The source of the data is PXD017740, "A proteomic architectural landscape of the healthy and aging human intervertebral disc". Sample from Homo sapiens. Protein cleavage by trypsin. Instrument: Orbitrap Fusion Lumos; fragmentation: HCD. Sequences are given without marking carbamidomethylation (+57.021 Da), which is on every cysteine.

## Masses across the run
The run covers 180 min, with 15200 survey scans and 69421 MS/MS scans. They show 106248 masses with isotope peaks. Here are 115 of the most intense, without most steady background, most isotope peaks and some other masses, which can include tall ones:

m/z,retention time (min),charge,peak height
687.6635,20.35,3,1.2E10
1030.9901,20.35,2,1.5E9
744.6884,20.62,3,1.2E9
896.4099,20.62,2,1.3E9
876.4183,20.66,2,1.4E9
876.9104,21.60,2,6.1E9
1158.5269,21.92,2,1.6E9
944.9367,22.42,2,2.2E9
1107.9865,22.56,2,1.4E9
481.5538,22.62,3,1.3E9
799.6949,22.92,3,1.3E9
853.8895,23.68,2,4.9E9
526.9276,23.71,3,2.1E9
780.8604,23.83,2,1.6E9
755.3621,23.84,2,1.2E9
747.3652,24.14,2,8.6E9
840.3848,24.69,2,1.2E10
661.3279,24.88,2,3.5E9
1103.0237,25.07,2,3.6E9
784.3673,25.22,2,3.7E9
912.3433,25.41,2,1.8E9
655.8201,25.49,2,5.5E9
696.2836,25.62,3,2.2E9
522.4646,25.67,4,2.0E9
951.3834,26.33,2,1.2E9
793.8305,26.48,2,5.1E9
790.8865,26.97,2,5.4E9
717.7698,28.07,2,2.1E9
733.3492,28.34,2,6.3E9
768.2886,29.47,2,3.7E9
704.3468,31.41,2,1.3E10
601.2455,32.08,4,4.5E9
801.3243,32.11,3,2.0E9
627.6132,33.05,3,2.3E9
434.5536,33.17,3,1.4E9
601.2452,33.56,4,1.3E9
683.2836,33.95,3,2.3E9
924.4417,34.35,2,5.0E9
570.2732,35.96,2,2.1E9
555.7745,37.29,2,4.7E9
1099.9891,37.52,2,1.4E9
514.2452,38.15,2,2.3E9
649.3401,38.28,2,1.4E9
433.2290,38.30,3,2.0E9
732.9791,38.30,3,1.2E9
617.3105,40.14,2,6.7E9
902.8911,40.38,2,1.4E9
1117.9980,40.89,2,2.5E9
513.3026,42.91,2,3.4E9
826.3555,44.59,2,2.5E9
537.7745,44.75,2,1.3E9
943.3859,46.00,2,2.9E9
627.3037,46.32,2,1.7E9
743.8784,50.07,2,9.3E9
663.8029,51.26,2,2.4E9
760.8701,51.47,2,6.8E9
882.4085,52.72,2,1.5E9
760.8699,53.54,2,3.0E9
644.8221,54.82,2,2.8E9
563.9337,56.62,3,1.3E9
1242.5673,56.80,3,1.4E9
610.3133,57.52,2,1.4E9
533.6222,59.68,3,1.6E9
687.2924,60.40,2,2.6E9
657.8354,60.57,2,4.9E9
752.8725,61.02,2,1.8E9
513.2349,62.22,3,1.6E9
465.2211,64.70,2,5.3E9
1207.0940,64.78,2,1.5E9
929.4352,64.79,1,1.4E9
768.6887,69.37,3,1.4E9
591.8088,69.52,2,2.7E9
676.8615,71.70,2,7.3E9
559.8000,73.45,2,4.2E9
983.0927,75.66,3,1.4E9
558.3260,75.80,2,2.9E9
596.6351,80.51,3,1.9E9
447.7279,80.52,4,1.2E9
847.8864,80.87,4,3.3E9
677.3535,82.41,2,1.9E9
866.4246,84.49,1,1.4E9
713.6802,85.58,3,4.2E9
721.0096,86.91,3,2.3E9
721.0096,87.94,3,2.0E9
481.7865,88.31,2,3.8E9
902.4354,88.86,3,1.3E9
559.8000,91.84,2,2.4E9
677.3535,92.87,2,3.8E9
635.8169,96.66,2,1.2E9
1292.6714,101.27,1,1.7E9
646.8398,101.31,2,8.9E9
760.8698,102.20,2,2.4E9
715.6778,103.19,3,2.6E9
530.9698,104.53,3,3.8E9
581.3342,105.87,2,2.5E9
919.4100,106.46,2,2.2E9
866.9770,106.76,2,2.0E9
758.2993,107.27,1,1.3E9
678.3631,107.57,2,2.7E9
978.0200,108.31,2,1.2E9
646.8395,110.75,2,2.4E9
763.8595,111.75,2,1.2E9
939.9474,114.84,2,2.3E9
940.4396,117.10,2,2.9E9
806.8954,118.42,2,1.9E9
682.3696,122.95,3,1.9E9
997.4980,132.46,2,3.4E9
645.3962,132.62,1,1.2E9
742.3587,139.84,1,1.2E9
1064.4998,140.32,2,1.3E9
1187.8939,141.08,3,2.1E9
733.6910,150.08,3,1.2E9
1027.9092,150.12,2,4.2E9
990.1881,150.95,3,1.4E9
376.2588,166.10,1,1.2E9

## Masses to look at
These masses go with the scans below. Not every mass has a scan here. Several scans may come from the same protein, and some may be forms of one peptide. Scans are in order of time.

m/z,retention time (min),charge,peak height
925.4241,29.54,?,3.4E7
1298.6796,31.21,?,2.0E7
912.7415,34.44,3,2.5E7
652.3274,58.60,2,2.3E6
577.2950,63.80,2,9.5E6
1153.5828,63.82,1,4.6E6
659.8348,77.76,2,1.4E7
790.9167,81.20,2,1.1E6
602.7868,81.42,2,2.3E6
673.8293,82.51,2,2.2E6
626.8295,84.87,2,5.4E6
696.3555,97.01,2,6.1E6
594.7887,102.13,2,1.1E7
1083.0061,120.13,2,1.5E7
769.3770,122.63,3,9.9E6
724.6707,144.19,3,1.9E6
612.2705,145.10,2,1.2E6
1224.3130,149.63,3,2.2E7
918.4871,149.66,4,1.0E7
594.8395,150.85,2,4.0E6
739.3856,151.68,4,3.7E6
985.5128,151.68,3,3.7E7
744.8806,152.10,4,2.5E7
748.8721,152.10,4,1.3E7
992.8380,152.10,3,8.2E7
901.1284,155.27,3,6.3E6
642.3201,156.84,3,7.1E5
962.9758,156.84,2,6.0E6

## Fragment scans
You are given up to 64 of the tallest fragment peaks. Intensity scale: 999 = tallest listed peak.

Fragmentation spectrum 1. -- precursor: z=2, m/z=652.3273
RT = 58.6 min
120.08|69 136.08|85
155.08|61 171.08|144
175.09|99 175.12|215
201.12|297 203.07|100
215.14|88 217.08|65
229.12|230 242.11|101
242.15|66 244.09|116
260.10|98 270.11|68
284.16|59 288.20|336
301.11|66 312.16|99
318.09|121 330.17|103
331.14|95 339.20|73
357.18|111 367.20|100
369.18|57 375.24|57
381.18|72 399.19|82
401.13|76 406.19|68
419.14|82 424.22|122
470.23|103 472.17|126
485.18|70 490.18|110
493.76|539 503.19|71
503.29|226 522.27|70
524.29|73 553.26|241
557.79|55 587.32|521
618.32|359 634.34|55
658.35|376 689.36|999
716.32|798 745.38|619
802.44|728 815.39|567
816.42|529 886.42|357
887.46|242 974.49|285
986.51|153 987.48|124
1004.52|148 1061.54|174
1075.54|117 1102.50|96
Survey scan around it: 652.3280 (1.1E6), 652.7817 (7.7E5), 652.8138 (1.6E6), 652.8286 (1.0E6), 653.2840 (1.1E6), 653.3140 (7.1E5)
Ions assigned:
175.12 → y1+
288.20 → y2+
587.32 → y5+
658.35 → y6+
745.38 → y7+
816.42 → y8+
887.46 → y9+
974.49 → y10+
1075.54 → y11+
229.12 → b2+
330.17 → b3+
312.16 → b3-H2O+
399.19 → b4-H2O+
470.23 → b5-H2O+
201.12 → a2+
Best match: DLTSAASAPSDLR - high

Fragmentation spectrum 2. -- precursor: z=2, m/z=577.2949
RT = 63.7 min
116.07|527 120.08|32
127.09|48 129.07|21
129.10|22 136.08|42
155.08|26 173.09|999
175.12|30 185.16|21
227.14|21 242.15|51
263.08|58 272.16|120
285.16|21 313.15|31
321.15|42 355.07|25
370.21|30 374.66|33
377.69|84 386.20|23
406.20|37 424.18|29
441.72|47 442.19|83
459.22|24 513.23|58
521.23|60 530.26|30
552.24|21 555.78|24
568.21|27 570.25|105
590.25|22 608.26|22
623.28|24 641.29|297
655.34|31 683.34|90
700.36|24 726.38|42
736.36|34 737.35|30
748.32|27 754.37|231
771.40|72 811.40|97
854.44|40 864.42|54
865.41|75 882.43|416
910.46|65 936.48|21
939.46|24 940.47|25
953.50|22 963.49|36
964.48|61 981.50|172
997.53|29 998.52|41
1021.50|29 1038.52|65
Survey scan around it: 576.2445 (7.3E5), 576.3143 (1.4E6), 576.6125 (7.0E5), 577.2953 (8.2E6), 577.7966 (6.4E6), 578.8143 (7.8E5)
Ions assigned:
116.07 → y1+
173.09 → y2+
272.16 → y3+
313.15 → b4+
513.23 → b6+
641.29 → b7+
754.37 → b8+
882.43 → b9+
981.50 → b10+
1038.52 → b11+
155.08 → y2-H2O+
910.46 → y9-H2O+
623.28 → b7-H2O+
736.36 → b8-H2O+
737.35 → b8-NH3+
864.42 → b9-H2O+
865.41 → b9-NH3+
963.49 → b10-H2O+
964.48 → b10-NH3+
285.16 → a4+
726.38 → a8+
854.44 → a9+
953.50 → a10+
242.15 → int. QL
370.21 → int. QLQ
442.19 → int. PGSAE
570.25 → int. PGSAEQ
Best match: APGSAEQLQVGP - fairly high; APGSEAQLQVGP - very low

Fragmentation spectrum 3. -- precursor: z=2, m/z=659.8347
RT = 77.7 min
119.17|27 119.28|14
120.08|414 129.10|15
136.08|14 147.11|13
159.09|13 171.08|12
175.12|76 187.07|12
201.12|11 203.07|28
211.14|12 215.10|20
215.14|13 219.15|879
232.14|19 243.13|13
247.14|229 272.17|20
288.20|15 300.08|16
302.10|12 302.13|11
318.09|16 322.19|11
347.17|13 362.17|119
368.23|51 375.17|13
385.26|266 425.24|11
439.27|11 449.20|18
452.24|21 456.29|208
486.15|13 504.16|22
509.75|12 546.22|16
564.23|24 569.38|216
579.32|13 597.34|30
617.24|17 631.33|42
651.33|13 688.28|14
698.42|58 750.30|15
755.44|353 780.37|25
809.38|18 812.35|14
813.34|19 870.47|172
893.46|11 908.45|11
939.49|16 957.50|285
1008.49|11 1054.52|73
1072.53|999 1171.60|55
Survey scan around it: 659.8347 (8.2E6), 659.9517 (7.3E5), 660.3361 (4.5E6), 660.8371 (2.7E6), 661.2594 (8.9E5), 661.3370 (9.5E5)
Ions assigned:
175.12 → y1+
288.20 → y2+
385.26 → y3+
456.29 → y4+
569.38 → y5+
698.42 → y6+
755.44 → y7+
870.47 → y8+
957.50 → y9+
1072.53 → y10+
1171.60 → y11+
247.14 → b2+
362.17 → b3+
449.20 → b4+
564.23 → b5+
750.30 → b7+
368.23 → y3-NH3+
439.27 → y4-NH3+
939.49 → y9-H2O+
1054.52 → y10-H2O+
546.22 → b5-H2O+
219.15 → a2+
651.33 → p-NH3++
187.07 → int. GE
203.07 → int. DS
211.14 → int. PL
215.10 → int. VD
215.14 → int. EL-CO
243.13 → int. EL
300.08 → int. DSD-H2O
302.10 → int. DGE
302.13 → int. VDS
318.09 → int. DSD
120.08 → immonium F
Best match: FVDSDGELAPLR - high

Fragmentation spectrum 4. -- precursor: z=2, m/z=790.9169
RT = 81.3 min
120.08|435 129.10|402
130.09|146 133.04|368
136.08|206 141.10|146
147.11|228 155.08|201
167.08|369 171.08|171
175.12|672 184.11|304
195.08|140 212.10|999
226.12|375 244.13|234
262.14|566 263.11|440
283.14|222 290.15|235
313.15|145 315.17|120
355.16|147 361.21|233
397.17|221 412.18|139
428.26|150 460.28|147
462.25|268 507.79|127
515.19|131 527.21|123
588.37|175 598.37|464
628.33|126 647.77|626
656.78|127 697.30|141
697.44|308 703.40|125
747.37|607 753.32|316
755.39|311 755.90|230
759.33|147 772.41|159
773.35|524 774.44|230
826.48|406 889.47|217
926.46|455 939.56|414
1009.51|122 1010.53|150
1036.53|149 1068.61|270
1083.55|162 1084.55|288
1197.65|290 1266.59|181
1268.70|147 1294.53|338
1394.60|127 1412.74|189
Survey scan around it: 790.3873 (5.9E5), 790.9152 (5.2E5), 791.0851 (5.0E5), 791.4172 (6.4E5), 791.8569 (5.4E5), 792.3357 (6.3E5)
Ions assigned:
175.12 → y1+
598.37 → y6+
697.44 → y7+
826.48 → y8+
939.56 → y9+
1068.61 → y10+
1197.65 → y11+
1412.74 → y14+
226.12 → b3+
313.15 → b4+
141.10 → a2+
Best match: APGSAEQ(+0.98)LQ(+0.98)VGPVAVR - high

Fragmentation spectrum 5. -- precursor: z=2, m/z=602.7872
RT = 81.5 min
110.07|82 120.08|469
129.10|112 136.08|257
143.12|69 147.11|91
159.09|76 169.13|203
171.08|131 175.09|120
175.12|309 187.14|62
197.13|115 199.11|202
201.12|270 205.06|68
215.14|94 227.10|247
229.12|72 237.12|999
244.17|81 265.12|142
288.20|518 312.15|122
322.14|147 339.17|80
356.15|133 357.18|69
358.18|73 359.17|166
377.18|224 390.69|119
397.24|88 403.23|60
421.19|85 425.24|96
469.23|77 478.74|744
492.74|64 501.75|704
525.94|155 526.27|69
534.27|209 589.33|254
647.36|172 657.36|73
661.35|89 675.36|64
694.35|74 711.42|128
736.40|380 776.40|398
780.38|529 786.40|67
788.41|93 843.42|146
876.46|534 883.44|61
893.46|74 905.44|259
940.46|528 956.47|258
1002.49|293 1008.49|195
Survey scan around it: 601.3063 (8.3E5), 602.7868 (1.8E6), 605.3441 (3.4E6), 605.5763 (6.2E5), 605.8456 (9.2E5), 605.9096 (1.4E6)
Ions assigned:
175.12 → y1+
288.20 → y2+
403.23 → y3+
589.33 → y5+
736.40 → y6+
883.44 → y7+
940.46 → y8+
265.12 → b2+
322.14 → b3+
876.46 → y8-CH4SO+
237.12 → a2+
120.08 → immonium F
136.08 → immonium Y
Best match: TYGM(+15.99)FSVDLR - high

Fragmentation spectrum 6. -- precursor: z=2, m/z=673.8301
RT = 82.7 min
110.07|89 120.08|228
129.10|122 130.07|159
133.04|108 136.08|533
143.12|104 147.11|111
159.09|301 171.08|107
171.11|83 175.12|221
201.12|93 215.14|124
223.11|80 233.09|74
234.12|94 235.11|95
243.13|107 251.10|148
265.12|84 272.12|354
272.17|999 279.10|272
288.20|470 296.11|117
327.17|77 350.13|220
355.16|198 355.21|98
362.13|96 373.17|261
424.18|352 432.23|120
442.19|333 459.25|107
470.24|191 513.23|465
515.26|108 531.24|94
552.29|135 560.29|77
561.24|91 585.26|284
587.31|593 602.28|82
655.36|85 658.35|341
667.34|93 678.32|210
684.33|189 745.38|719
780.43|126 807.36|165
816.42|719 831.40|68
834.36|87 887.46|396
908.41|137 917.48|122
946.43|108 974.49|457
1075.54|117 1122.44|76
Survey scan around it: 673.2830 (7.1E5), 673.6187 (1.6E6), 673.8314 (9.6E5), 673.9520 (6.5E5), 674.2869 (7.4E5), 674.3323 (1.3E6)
Against scan 1, this peptide measures about 43.01 Da heavier. Shared peaks include that scan's y2+, y5+, y6+, y7+, y8+, y9+, y10+ and y11+. Moved by the same mass: that scan's b2+ to 272.12, b3+ to 373.17.
Ions assigned:
175.12 → y1+
288.20 → y2+
587.31 → y5+
658.35 → y6+
745.38 → y7+
816.42 → y8+
887.46 → y9+
974.49 → y10+
1075.54 → y11+
272.12 → b2+
373.17 → b3+
531.24 → b5+
602.28 → b6+
355.16 → b3-H2O+
442.19 → b4-H2O+
513.23 → b5-H2O+
215.14 → int. LT
327.17 → int. ASAP
Best match: (+43.01)-DLTSAASAPSDLR - medium

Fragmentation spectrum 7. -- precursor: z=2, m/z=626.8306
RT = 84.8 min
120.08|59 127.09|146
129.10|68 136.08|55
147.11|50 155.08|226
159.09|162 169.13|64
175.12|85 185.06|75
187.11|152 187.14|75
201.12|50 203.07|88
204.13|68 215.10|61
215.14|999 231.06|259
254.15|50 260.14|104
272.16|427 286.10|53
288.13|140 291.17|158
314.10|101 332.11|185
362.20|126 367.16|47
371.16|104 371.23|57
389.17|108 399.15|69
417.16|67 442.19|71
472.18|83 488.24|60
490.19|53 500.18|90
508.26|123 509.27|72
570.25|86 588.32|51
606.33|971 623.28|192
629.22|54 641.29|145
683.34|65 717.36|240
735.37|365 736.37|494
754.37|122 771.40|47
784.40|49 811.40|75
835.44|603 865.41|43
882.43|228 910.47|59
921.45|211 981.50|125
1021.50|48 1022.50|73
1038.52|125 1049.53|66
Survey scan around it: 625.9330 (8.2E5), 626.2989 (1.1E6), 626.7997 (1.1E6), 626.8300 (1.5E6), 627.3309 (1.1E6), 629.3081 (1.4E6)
Against scan 2, this peptide measures about 99.07 Da heavier. Recurring here: scan 2's b7+, b8+, b9+, b10+ and b11+. Moved by the same mass: that scan's y1+ to 215.14 (y2+ here), y2+ to 272.16 (y3+ here), y3+ to 371.23 (y4+ here).
Ions assigned:
215.14 → y2+
272.16 → y3+
371.23 → y4+
641.29 → b7+
754.37 → b8+
882.43 → b9+
981.50 → b10+
1038.52 → b11+
254.15 → y3-H2O+
623.28 → b7-H2O+
736.37 → b8-H2O+
865.41 → b9-NH3+
1021.50 → b11-NH3+
442.19 → int. PGSAE
570.25 → int. PGSAEQ
Best match: APGSAEQLQVGPV - fairly high

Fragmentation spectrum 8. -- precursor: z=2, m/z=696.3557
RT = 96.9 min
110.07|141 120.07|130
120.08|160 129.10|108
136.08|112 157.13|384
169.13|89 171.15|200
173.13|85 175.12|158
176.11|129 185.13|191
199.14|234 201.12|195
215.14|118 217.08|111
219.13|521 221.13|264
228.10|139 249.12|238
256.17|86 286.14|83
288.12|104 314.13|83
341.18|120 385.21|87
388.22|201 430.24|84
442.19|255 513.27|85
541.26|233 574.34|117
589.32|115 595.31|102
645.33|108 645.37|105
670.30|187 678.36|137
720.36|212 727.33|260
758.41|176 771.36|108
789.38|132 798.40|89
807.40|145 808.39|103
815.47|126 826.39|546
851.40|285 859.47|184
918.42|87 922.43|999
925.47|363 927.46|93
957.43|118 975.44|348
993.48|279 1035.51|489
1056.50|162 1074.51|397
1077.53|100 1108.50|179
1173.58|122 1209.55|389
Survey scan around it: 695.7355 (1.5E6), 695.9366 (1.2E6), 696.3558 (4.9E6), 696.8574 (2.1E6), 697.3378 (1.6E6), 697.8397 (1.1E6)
Ions assigned:
120.07 → y1+
219.13 → y2+
249.12 → b2+
789.38 → b7+
918.42 → b8+
975.44 → b9+
1074.51 → b10+
1173.58 → b11+
201.12 → y2-H2O+
771.36 → b7-H2O+
957.43 → b9-H2O+
1056.50 → b10-H2O+
221.13 → a2+
256.17 → int. GVV
286.14 → int. TPS
314.13 → int. PSE
385.21 → int. VEGV
442.19 → int. PSEQ
541.26 → int. PSEQV
670.30 → int. PSEQVE
120.08 → immonium F
Best match: FTPSEQVEGVVVT - high

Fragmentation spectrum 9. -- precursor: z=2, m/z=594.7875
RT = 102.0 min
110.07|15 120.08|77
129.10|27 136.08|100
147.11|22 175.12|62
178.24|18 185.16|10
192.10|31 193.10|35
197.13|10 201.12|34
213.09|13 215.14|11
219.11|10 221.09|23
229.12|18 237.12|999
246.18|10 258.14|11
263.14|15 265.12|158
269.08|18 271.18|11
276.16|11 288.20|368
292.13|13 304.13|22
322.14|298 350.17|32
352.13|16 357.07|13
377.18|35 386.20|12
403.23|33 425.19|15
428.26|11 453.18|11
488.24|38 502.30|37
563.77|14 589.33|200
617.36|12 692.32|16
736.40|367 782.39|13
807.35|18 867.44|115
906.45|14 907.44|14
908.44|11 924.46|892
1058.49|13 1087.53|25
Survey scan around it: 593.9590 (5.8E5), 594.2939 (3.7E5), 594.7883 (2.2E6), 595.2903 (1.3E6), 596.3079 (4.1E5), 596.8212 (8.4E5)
Against scan 5, the neutral mass is about 16.00 Da lighter. Recurring here: scan 5's b2+, b3+, y1+, y2+, y3+, y5+ and y6+. Shifted by that mass: scan 5's y7+ to 867.44, y8+ to 924.46.
Ions assigned:
175.12 → y1+
288.20 → y2+
403.23 → y3+
502.30 → y4+
589.33 → y5+
736.40 → y6+
867.44 → y7+
924.46 → y8+
1087.53 → y9+
265.12 → b2+
322.14 → b3+
453.18 → b4+
271.18 → y2-NH3+
386.20 → y3-NH3+
906.45 → y8-H2O+
304.13 → b3-H2O+
237.12 → a2+
425.19 → a4+
193.10 → int. YG-CO
201.12 → int. DL-CO
221.09 → int. YG
229.12 → int. DL
352.13 → int. YGM
120.08 → immonium F
136.08 → immonium Y
Best match: TYGMFSVDLR - high

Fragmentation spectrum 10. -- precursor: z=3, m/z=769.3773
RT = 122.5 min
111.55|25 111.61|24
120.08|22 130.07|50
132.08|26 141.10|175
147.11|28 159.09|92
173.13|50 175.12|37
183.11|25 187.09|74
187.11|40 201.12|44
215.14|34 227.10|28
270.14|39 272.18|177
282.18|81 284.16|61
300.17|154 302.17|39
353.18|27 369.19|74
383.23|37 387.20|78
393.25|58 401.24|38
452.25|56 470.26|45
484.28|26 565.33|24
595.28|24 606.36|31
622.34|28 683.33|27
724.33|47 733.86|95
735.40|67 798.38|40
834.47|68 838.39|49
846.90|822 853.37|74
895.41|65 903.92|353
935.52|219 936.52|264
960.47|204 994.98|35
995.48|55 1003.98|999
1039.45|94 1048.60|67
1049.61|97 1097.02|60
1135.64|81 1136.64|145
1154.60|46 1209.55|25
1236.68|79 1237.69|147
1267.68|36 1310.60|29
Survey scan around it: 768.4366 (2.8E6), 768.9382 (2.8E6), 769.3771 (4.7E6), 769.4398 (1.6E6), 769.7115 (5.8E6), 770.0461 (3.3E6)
Ions assigned:
175.12 → y1+
622.34 → y5+
683.33 → y11++
733.86 → y12++
798.38 → y13++
846.90 → y14++
903.92 → y15++
960.47 → y16++
1003.98 → y17++
1097.02 → y18++
300.17 → b2+
387.20 → b3+
838.39 → y14-NH3++
895.41 → y15-NH3++
994.98 → y17-H2O++
995.48 → y17-NH3++
369.19 → b3-H2O+
272.18 → a2+
173.13 → int. SL-CO
183.11 → int. SL-H2O
201.12 → int. SL
227.10 → int. PE
120.08 → immonium F
159.09 → immonium W
Best match: LWSLNPETGLWEEESGFRR - high
Probably mixed in: VSITSITVENVFVK (2+, m/z 768.44): y1+ 147.11, b2+ 187.11, y3+ 393.25, b4+ 401.24, y5+ 606.36, y6+ 735.40, y7+ 834.47, y8+ 935.52, y9+ 1048.60, y10+ 1135.64, y11+ 1236.68

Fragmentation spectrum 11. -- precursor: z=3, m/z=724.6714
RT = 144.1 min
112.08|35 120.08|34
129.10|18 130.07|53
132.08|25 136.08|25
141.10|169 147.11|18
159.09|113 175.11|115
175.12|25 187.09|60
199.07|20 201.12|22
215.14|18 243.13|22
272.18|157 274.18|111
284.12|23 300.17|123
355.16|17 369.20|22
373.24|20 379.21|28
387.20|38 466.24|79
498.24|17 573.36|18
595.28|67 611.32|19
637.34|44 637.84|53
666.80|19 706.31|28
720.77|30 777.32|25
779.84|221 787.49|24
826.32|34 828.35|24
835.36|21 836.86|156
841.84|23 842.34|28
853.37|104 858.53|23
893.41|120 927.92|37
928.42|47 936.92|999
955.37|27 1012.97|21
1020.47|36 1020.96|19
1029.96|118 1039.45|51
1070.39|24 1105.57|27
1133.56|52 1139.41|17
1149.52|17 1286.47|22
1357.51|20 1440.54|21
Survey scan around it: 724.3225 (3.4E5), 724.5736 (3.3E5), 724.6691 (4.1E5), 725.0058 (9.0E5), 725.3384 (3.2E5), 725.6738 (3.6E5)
Relative to scan 10, the neutral mass is about 134.12 Da lighter. Shared peaks include that scan's b2+, b3+ and y1+. Shifted by that mass, divided by the ion's charge: scan 10's y14++ to 779.84 (y13++ here), y15++ to 836.86 (y14++ here), y16++ to 893.41 (y15++ here), y17++ to 936.92 (y16++ here), y18++ to 1029.96 (y17++ here).
Ions assigned:
175.12 → y1+
379.21 → y3+
466.24 → y4+
595.28 → y5+
853.37 → y7+
1039.45 → y8+
779.84 → y13++
836.86 → y14++
893.41 → y15++
936.92 → y16++
1029.96 → y17++
300.17 → b2+
387.20 → b3+
1020.47 → b9+
1133.56 → b10+
706.31 → y6-H2O+
835.36 → y7-H2O+
828.35 → y14-NH3++
927.92 → y16-H2O++
928.42 → y16-NH3++
1020.96 → y17-H2O++
272.18 → a2+
1105.57 → a10+
201.12 → int. SL
120.08 → immonium F
159.09 → immonium W
Best match: LWSLNPETGLWEEESGFR plus a sodium ion in place of a proton (+21.982 Da), site not determined - fairly high

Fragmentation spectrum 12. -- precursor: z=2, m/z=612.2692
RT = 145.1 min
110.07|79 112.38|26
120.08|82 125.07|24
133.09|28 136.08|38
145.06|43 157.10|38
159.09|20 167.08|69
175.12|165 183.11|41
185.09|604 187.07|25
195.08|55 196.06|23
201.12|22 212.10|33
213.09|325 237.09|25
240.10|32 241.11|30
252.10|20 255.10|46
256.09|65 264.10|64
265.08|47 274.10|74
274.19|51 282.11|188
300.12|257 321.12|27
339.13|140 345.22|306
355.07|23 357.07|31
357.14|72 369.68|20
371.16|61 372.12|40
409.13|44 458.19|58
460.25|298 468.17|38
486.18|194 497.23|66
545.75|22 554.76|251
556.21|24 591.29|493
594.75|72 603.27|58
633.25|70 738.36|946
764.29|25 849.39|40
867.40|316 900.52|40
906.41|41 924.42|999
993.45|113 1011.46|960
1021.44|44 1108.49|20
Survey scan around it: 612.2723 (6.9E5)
Ions assigned:
175.12 → y1+
274.19 → y2+
345.22 → y3+
460.25 → y4+
591.29 → y5+
738.36 → y6+
369.68 → y6++
867.40 → y7+
924.42 → y8+
1011.46 → y9+
554.76 → y10++
213.09 → b2+
300.12 → b3+
357.14 → b4+
486.18 → b5+
633.25 → b6+
764.29 → b7+
849.39 → y7-H2O+
906.41 → y8-H2O+
993.45 → y9-H2O+
497.23 → y9-H2O++
545.75 → y10-H2O++
195.08 → b2-H2O+
282.11 → b3-H2O+
339.13 → b4-H2O+
468.17 → b5-H2O+
185.09 → a2+
458.19 → a5+
603.27 → p-H2O++
145.06 → int. SG
187.07 → int. GE
256.09 → int. SGE-H2O
274.10 → int. SGE
371.16 → int. PSGE
120.08 → immonium F
Best match: DPSGEFMDAVR - high

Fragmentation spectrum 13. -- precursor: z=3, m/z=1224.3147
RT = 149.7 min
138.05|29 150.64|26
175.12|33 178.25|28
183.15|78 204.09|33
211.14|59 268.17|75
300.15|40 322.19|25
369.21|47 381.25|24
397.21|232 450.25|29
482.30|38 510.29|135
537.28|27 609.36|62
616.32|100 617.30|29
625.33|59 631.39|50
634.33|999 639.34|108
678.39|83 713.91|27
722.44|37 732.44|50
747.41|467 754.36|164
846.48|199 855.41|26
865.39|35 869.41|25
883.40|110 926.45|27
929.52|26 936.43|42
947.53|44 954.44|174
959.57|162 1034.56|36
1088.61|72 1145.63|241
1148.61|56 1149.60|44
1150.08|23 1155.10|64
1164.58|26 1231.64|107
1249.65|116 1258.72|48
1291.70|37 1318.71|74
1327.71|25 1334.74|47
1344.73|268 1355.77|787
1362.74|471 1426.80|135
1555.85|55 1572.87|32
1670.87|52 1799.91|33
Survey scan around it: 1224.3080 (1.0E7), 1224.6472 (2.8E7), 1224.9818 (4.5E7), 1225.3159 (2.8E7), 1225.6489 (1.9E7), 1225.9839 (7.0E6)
Ions assigned:
175.12 → y1+
322.19 → y2+
450.25 → y4+
537.28 → y5+
634.33 → y6+
747.41 → y7+
846.48 → y8+
959.57 → y9+
1088.61 → y10+
1145.63 → y11+
1258.72 → y12+
1355.77 → y13+
678.39 → y13++
1426.80 → y14+
713.91 → y14++
1555.85 → y15+
1670.87 → y16+
1799.91 → y17+
1155.10 → y22++
268.17 → b3+
381.25 → b4+
631.39 → b6+
732.44 → b7+
947.53 → b9+
1034.56 → b10+
1148.61 → b11+
1249.65 → b12+
625.33 → b12++
1362.74 → b13+
1572.87 → b15+
616.32 → y6-H2O+
617.30 → y6-NH3+
929.52 → b9-H2O+
1231.64 → b12-H2O+
1344.73 → b13-H2O+
1150.08 → b22-NH3++
1334.74 → a13+
183.15 → int. IP-CO
211.14 → int. IP
300.15 → int. LGE
397.21 → int. PLGE
510.29 → int. PLGEL
609.36 → int. PLGELV
639.34 → int. PLGELE
Best match: APVILHTSQSNTIPLGELEDEAPLGELVLPSGAFR - high

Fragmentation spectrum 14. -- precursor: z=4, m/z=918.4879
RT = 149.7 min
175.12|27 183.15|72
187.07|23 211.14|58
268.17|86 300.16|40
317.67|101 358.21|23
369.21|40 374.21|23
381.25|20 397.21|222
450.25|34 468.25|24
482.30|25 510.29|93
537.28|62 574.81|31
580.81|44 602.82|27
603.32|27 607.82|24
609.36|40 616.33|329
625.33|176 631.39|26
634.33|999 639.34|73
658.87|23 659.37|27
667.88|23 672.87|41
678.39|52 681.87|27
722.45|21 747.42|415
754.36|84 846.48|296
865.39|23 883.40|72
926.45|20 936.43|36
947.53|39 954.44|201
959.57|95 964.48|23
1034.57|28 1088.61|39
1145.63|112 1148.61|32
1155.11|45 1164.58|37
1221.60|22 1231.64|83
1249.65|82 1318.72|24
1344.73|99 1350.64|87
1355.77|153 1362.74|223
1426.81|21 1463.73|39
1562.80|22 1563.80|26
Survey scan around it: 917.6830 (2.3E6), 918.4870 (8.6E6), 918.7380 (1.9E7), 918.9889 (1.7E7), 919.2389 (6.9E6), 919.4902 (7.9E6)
Same neutral mass as scan 13, in a different charge state and at about the same time. The peaks in common include scan 13's y8+, y9+, y10+, y11+, y13+, y13++, y14+ and y22++.
Ions assigned:
175.12 → y1+
450.25 → y4+
537.28 → y5+
634.33 → y6+
317.67 → y6++
747.42 → y7+
374.21 → y7++
846.48 → y8+
959.57 → y9+
1088.61 → y10+
1145.63 → y11+
1355.77 → y13+
678.39 → y13++
1426.81 → y14+
1155.11 → y22++
268.17 → b3+
381.25 → b4+
631.39 → b6+
947.53 → b9+
1034.57 → b10+
1148.61 → b11+
574.81 → b11++
1249.65 → b12+
625.33 → b12++
1362.74 → b13+
681.87 → b13++
616.33 → y6-H2O+
1231.64 → b12-H2O+
1344.73 → b13-H2O+
672.87 → b13-H2O++
183.15 → int. IP-CO
187.07 → int. GE
211.14 → int. IP
300.16 → int. LGE
397.21 → int. PLGE
510.29 → int. PLGEL
609.36 → int. PLGELV
639.34 → int. PLGELE
Best match: APVILHTSQSNTIPLGELEDEAPLGELVLPSGAFR - high

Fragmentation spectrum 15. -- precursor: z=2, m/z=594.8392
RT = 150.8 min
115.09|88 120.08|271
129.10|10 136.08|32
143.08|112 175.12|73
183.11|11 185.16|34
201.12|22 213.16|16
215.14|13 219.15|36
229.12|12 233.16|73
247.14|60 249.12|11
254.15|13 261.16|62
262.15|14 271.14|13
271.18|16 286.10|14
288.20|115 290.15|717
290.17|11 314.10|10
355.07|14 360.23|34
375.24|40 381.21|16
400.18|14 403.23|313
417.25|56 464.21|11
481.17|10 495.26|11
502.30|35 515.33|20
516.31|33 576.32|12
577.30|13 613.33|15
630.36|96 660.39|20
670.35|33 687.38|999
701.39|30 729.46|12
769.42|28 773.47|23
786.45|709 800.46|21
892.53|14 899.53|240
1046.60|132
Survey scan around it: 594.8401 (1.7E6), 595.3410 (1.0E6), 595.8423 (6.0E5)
Ions assigned:
175.12 → y1+
288.20 → y2+
417.25 → y3+
516.31 → y4+
630.36 → y5+
687.38 → y6+
786.45 → y7+
899.53 → y8+
1046.60 → y9+
143.08 → b1+
290.15 → b2+
403.23 → b3+
502.30 → b4+
271.18 → y2-NH3+
613.33 → y5-NH3+
670.35 → y6-NH3+
769.42 → y7-NH3+
115.09 → a1+
262.15 → a2+
375.24 → a3+
185.16 → int. LV-CO
201.12 → int. VE-CO
213.16 → int. LV
229.12 → int. VE
233.16 → int. FL-CO
261.16 → int. FL
271.14 → int. VGN
360.23 → int. FLV
400.18 → int. GNVE
120.08 → immonium F
Best match: (+43.01)-VFLVGNVEIR - fairly high

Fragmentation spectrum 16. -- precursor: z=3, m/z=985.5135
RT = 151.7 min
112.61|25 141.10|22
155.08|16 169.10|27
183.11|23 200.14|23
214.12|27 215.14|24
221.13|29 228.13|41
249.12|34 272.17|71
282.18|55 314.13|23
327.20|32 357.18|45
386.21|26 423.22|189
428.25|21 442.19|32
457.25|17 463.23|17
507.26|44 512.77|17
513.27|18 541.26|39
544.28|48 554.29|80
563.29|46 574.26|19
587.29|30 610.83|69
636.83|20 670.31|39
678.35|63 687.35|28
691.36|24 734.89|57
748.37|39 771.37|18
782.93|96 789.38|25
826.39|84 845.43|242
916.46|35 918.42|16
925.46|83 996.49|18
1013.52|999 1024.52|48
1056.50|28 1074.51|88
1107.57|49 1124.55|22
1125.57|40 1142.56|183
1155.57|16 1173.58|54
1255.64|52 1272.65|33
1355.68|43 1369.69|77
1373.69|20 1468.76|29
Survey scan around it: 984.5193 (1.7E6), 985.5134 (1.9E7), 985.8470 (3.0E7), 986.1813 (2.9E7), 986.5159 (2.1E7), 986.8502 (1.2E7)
Relative to scan 8, the neutral mass is about 1562.82 Da heavier. The peaks in common include that scan's b2+, b7+, b8+, b10+ and b11+.
Ions assigned:
272.17 → y2+
386.21 → y3+
457.25 → y4+
544.28 → y5+
691.36 → y6+
748.37 → y7+
845.43 → y8+
423.22 → y8++
916.46 → y9+
1013.52 → y10+
507.26 → y10++
1142.56 → y11+
1255.64 → y12+
1369.69 → y13+
1468.76 → y14+
249.12 → b2+
789.38 → b7+
918.42 → b8+
1074.51 → b10+
1173.58 → b11+
1272.65 → b12+
1373.69 → b13+
996.49 → y10-NH3+
1124.55 → y11-H2O+
771.37 → b7-H2O+
1056.50 → b10-H2O+
1155.57 → b11-H2O+
1355.68 → b13-H2O+
221.13 → a2+
141.10 → int. PA-CO
155.08 → int. PG
169.10 → int. PA
200.14 → int. QV-CO
214.12 → int. VN
215.14 → int. TL
228.13 → int. QV
314.13 → int. PSE
327.20 → int. LVN
357.18 → int. EQV
428.25 → int. TLVN
442.19 → int. PSEQ
541.26 → int. PSEQV
574.26 → int. PGFSAN
670.31 → int. PSEQVE
Best match: FTPSEQVEGVVVTLVNLEPAPGFSANPR - high

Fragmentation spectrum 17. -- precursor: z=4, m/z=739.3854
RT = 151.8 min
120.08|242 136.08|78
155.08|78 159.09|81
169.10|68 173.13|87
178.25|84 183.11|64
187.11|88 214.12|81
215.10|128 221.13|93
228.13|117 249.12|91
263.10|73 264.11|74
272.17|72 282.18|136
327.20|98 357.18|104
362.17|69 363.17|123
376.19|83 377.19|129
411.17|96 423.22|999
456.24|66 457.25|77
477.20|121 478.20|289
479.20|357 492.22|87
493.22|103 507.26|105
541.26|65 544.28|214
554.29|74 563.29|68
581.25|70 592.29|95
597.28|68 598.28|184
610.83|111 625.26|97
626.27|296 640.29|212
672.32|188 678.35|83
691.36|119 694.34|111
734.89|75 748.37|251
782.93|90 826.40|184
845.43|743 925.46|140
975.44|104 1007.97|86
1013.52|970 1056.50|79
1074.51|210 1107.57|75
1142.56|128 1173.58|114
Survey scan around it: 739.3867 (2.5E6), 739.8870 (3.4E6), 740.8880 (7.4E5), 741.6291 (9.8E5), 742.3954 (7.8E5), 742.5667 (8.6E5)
The same neutral mass as scan 16, in a different charge state and at about the same time. Recurring here: that scan's y5+, y6+, y7+, y8+, y8++, y10+, y10++ and y11+.
Ions assigned:
272.17 → y2+
457.25 → y4+
544.28 → y5+
691.36 → y6+
748.37 → y7+
845.43 → y8+
423.22 → y8++
1013.52 → y10+
507.26 → y10++
1142.56 → y11+
249.12 → b2+
975.44 → b9+
1074.51 → b10+
1173.58 → b11+
1056.50 → b10-H2O+
221.13 → a2+
155.08 → int. PG
169.10 → int. PA
214.12 → int. VN
228.13 → int. QV
327.20 → int. LVN
357.18 → int. EQV
456.24 → int. VNLE
541.26 → int. PSEQV
120.08 → immonium F
Best match: FTPSEQVEGVVVTLVNLEPAPGFSANPR - fairly high

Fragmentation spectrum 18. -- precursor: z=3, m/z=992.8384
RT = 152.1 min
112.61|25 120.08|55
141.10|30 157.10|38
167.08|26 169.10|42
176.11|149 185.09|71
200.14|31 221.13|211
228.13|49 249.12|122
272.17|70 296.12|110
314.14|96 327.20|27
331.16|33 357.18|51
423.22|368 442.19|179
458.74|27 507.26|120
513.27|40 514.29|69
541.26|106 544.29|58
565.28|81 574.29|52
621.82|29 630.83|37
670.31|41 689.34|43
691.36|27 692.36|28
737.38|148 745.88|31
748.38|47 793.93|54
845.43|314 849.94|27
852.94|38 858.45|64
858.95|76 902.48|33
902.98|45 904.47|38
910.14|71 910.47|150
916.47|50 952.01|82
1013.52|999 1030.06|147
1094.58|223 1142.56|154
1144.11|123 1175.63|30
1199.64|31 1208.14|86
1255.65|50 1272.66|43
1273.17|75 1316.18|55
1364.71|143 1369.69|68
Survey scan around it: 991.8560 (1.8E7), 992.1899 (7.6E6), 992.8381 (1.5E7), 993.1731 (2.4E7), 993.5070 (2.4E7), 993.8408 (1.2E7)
Ions assigned: -
Best match: unidentified

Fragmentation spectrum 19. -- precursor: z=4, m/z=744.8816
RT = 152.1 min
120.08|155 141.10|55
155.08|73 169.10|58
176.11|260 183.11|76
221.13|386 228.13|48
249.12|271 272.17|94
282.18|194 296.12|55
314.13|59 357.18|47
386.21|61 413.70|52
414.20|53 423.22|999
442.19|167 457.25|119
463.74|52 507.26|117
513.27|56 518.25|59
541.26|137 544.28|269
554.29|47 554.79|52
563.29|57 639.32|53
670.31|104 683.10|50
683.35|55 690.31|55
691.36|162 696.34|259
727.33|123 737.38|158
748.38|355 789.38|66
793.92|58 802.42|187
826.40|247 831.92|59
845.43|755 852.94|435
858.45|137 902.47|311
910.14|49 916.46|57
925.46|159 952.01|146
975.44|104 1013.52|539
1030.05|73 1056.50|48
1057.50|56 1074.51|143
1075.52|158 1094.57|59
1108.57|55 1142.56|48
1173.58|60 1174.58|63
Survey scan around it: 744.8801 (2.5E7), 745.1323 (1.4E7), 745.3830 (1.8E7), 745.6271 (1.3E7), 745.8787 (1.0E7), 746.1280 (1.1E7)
Relative to scan 16, the neutral mass is about 21.98 Da heavier. Shared peaks include that scan's y5+, y6+, y7+, y8+, y8++, y9+, y10+ and y10++.
Ions assigned:
272.17 → y2+
386.21 → y3+
457.25 → y4+
544.28 → y5+
691.36 → y6+
748.38 → y7+
845.43 → y8+
423.22 → y8++
916.46 → y9+
1013.52 → y10+
507.26 → y10++
639.32 → y12++
696.34 → y13++
802.42 → y15++
852.94 → y16++
902.47 → y17++
952.01 → y18++
1030.05 → y20++
1094.57 → y21++
249.12 → b2+
690.31 → b6+
789.38 → b7+
975.44 → b9+
1074.51 → b10+
1173.58 → b11+
1056.50 → b10-H2O+
221.13 → a2+
141.10 → int. PA-CO
155.08 → int. PG
169.10 → int. PA
228.13 → int. QV
296.12 → int. PSE-H2O
314.13 → int. PSE
357.18 → int. EQV
442.19 → int. PSEQ
541.26 → int. PSEQV
670.31 → int. PSEQVE
120.08 → immonium F
1057.50 → b10-H2O+ isotope
1075.52 → b10+ isotope
1174.58 → b11+ isotope
Best match: FTPSEQVEGVVVTLVNLEPAPGFSANPR + a sodium ion in place of a proton (+21.982 Da) (site open) - fairly high

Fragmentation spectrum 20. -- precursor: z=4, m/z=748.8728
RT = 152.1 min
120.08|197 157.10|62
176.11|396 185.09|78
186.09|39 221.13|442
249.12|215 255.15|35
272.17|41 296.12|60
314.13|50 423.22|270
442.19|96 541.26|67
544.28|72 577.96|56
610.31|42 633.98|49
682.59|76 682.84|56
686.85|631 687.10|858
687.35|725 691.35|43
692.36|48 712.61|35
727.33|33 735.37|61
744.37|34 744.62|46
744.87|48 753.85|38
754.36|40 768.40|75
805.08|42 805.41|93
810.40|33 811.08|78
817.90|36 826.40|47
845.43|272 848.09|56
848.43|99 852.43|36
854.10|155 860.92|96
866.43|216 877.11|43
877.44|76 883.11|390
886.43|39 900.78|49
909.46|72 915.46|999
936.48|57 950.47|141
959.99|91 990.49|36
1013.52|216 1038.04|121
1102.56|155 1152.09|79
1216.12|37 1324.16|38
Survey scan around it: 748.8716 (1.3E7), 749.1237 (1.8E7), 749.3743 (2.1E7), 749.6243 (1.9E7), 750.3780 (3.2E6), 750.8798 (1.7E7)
Relative to scan 16, this peptide measures about 37.94 Da heavier. Recurring here: scan 16's b2+, y2+, y5+, y6+, y8+, y8++ and y10+.
Ions assigned:
272.17 → y2+
544.28 → y5+
691.35 → y6+
845.43 → y8+
423.22 → y8++
1013.52 → y10+
753.85 → y14++
810.40 → y15++
860.92 → y16++
959.99 → y18++
1038.04 → y20++
1102.56 → y21++
1152.09 → y22++
1216.12 → y23++
1324.16 → y25++
686.85 → y26++++
249.12 → b2+
255.15 → y2-NH3+
221.13 → a2+
744.37 → p-H2O++++
744.62 → p-NH3++++
296.12 → int. PSE-H2O
314.13 → int. PSE
442.19 → int. PSEQ
541.26 → int. PSEQV
120.08 → immonium F
687.10 → y26++++ isotope
687.35 → y26++++ 2nd isotope
744.87 → p-NH3++++ isotope
754.36 → y14++ isotope
Best match: FTPSEQVEGVVVTLVNLEPAPGFSANPR + a calcium ion in place of two protons (+37.947 Da) (site open) - fairly high

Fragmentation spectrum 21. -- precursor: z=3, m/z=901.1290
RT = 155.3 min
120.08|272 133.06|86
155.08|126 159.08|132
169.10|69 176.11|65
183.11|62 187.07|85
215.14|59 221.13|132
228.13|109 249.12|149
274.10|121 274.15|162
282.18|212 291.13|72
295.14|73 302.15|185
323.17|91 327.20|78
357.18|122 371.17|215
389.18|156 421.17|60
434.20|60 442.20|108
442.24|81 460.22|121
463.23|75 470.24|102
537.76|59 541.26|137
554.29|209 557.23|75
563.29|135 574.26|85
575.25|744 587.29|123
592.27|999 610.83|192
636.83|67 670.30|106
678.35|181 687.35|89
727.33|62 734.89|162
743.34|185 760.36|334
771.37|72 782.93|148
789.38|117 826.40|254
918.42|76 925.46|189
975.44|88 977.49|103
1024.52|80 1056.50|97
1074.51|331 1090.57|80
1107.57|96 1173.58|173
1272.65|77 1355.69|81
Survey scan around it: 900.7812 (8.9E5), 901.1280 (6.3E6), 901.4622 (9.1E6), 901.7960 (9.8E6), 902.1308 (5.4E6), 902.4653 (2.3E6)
Relative to scan 17, the neutral mass is about 253.15 Da lighter. Shared peaks include scan 17's b2+, b9+, b10+ and b11+. Shifted by that mass: scan 17's y5+ to 291.13 (y3+ here), y8+ to 592.27 (y6+ here), y10+ to 760.36 (y8+ here).
Ions assigned:
133.06 → y1+
291.13 → y3+
592.27 → y6+
760.36 → y8+
249.12 → b2+
789.38 → b7+
918.42 → b8+
975.44 → b9+
1074.51 → b10+
1173.58 → b11+
1272.65 → b12+
187.07 → y2-NH3+
274.10 → y3-NH3+
421.17 → y4-NH3+
574.26 → y6-H2O+
575.25 → y6-NH3+
743.34 → y8-NH3+
771.37 → b7-H2O+
1056.50 → b10-H2O+
1355.69 → b13-H2O+
221.13 → a2+
155.08 → int. PG
159.08 → int. SA
169.10 → int. PA
215.14 → int. TL
228.13 → int. QV
302.15 → int. PGF
323.17 → int. PAPG
327.20 → int. LVN
357.18 → int. EQV
389.18 → int. PGFS
442.20 → int. PSEQ
460.22 → int. PGFSA
470.24 → int. PAPGF
541.26 → int. PSEQV
670.30 → int. PSEQVE
120.08 → immonium F
Best match: FTPSEQVEGVVVTLVNLEPAPGFSAN - fairly high

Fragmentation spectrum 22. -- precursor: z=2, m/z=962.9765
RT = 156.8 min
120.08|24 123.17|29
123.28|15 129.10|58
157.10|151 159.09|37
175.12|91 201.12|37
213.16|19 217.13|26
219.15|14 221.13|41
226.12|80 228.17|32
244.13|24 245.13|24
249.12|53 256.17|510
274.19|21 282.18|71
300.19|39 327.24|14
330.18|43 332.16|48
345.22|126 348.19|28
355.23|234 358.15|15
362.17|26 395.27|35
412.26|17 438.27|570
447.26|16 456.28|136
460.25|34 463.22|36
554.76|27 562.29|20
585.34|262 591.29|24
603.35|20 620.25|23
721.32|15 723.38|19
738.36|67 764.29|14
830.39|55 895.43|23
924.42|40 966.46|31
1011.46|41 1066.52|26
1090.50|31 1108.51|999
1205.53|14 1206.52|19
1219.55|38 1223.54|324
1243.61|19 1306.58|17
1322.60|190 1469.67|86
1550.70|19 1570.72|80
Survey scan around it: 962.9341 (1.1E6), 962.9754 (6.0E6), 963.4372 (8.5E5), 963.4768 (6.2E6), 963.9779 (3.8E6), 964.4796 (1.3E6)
Against scan 12, this peptide measures about 701.41 Da heavier. Recurring here: scan 12's y2+, y3+, y4+, y5+, y6+, y8+, y9+ and y10++.
Ions assigned:
175.12 → y1+
274.19 → y2+
345.22 → y3+
460.25 → y4+
591.29 → y5+
738.36 → y6+
924.42 → y8+
1011.46 → y9+
1108.51 → y10+
554.76 → y10++
1223.54 → y11+
1322.60 → y12+
1469.67 → y13+
1570.72 → y14+
157.10 → b1+
256.17 → b2+
355.23 → b3+
456.28 → b4+
603.35 → b5+
1090.50 → y10-H2O+
1205.53 → y11-H2O+
1206.52 → y11-NH3+
438.27 → b4-H2O+
585.34 → b5-H2O+
129.10 → a1+
228.17 → a2+
327.24 → a3+
201.12 → int. VT
221.13 → int. TF-CO
249.12 → int. TF
282.18 → int. VVT-H2O
300.19 → int. VVT
330.18 → int. VTF-H2O
348.19 → int. VTF
362.17 → int. FVD
447.26 → int. VVTF
463.22 → int. TFVD
120.08 → immonium F
Best match: (+43.01)-LVVTFVDPSGEFMDAVR - fairly high

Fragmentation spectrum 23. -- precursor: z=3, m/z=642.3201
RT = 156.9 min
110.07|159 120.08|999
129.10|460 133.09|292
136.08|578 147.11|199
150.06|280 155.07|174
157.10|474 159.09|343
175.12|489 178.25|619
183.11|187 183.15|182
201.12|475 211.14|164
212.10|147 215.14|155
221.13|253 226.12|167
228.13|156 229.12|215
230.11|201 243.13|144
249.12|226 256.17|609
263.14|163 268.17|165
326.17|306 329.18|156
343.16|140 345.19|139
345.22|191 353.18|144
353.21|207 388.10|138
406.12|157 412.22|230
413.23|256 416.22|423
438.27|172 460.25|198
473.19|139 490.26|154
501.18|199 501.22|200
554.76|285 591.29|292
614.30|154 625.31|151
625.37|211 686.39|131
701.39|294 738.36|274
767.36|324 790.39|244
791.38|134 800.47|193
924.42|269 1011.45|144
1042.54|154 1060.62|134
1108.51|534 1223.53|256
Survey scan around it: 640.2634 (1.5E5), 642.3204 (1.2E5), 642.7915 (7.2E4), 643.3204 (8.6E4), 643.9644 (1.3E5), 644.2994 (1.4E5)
Same neutral mass as scan 22, in a different charge state and at about the same time. The peaks in common include scan 22's y4+, y5+, y6+, y8+, y9+, y10+, y10++ and y11+.
Ions assigned:
175.12 → y1+
345.22 → y3+
460.25 → y4+
591.29 → y5+
738.36 → y6+
924.42 → y8+
1011.45 → y9+
1108.51 → y10+
554.76 → y10++
1223.53 → y11+
157.10 → b1+
256.17 → b2+
438.27 → b4-H2O+
129.10 → a1+
120.08 → immonium F
Best match: (+43.01)-LVVTFVDPSGEFMDAVR - fairly high

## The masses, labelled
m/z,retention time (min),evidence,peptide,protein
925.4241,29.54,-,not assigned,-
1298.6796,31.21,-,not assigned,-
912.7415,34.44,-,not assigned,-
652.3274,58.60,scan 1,DLTSAASAPSDLR,CILP2
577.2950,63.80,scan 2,APGSAEQLQVGP,CILP2
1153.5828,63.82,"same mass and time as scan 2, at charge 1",APGSAEQLQVGP,CILP2
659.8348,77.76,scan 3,FVDSDGELAPLR,CILP2
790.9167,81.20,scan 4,APGSAEQ(+0.98)LQ(+0.98)VGPVAVR,CILP2
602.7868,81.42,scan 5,TYGM(+15.99)FSVDLR,CILP2
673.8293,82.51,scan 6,(+43.01)-DLTSAASAPSDLR (uncertain),"CILP2, if the peptide is right"
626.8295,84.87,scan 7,APGSAEQLQVGPV,CILP2
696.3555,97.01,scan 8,FTPSEQVEGVVVT,CILP2
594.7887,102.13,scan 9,TYGMFSVDLR,CILP2
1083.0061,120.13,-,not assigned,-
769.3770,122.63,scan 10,LWSLNPETGLWEEESGFRR,CILP2
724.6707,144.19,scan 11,LWSLNPETGLWEEESGFR + a sodium ion in place of a proton (+21.982 Da) (site open),CILP2
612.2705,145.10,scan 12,DPSGEFMDAVR,CILP2
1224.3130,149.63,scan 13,APVILHTSQSNTIPLGELEDEAPLGELVLPSGAFR,CILP2
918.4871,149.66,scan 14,APVILHTSQSNTIPLGELEDEAPLGELVLPSGAFR,CILP2
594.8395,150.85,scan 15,(+43.01)-VFLVGNVEIR,CILP2
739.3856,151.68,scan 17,FTPSEQVEGVVVTLVNLEPAPGFSANPR,CILP2
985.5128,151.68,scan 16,FTPSEQVEGVVVTLVNLEPAPGFSANPR,CILP2
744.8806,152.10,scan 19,FTPSEQVEGVVVTLVNLEPAPGFSANPR with a sodium ion in place of a proton (+21.982 Da) (unlocalised),CILP2
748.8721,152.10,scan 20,FTPSEQVEGVVVTLVNLEPAPGFSANPR with a calcium ion in place of two protons (+37.947 Da) (unlocalised),CILP2
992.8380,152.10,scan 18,not assigned,-
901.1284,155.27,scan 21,FTPSEQVEGVVVTLVNLEPAPGFSAN,CILP2
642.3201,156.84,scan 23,(+43.01)-LVVTFVDPSGEFMDAVR,CILP2
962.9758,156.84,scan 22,(+43.01)-LVVTFVDPSGEFMDAVR,CILP2

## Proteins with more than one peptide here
- Scans 1, 2, 3, 4, 5, 7, 8, 9, 10, 11, 12, 13, 14, 15, 16, 17, 19, 20, 21, 22 and 23: 15 peptides of Cartilage intermediate layer protein 2 (CILP2, Q8IUL8). These scans cover residues 520-536, 558-592, 614-664, 681-699, 713-722 and 749-776 of its 1156 residues. Scan 6 may belong here too.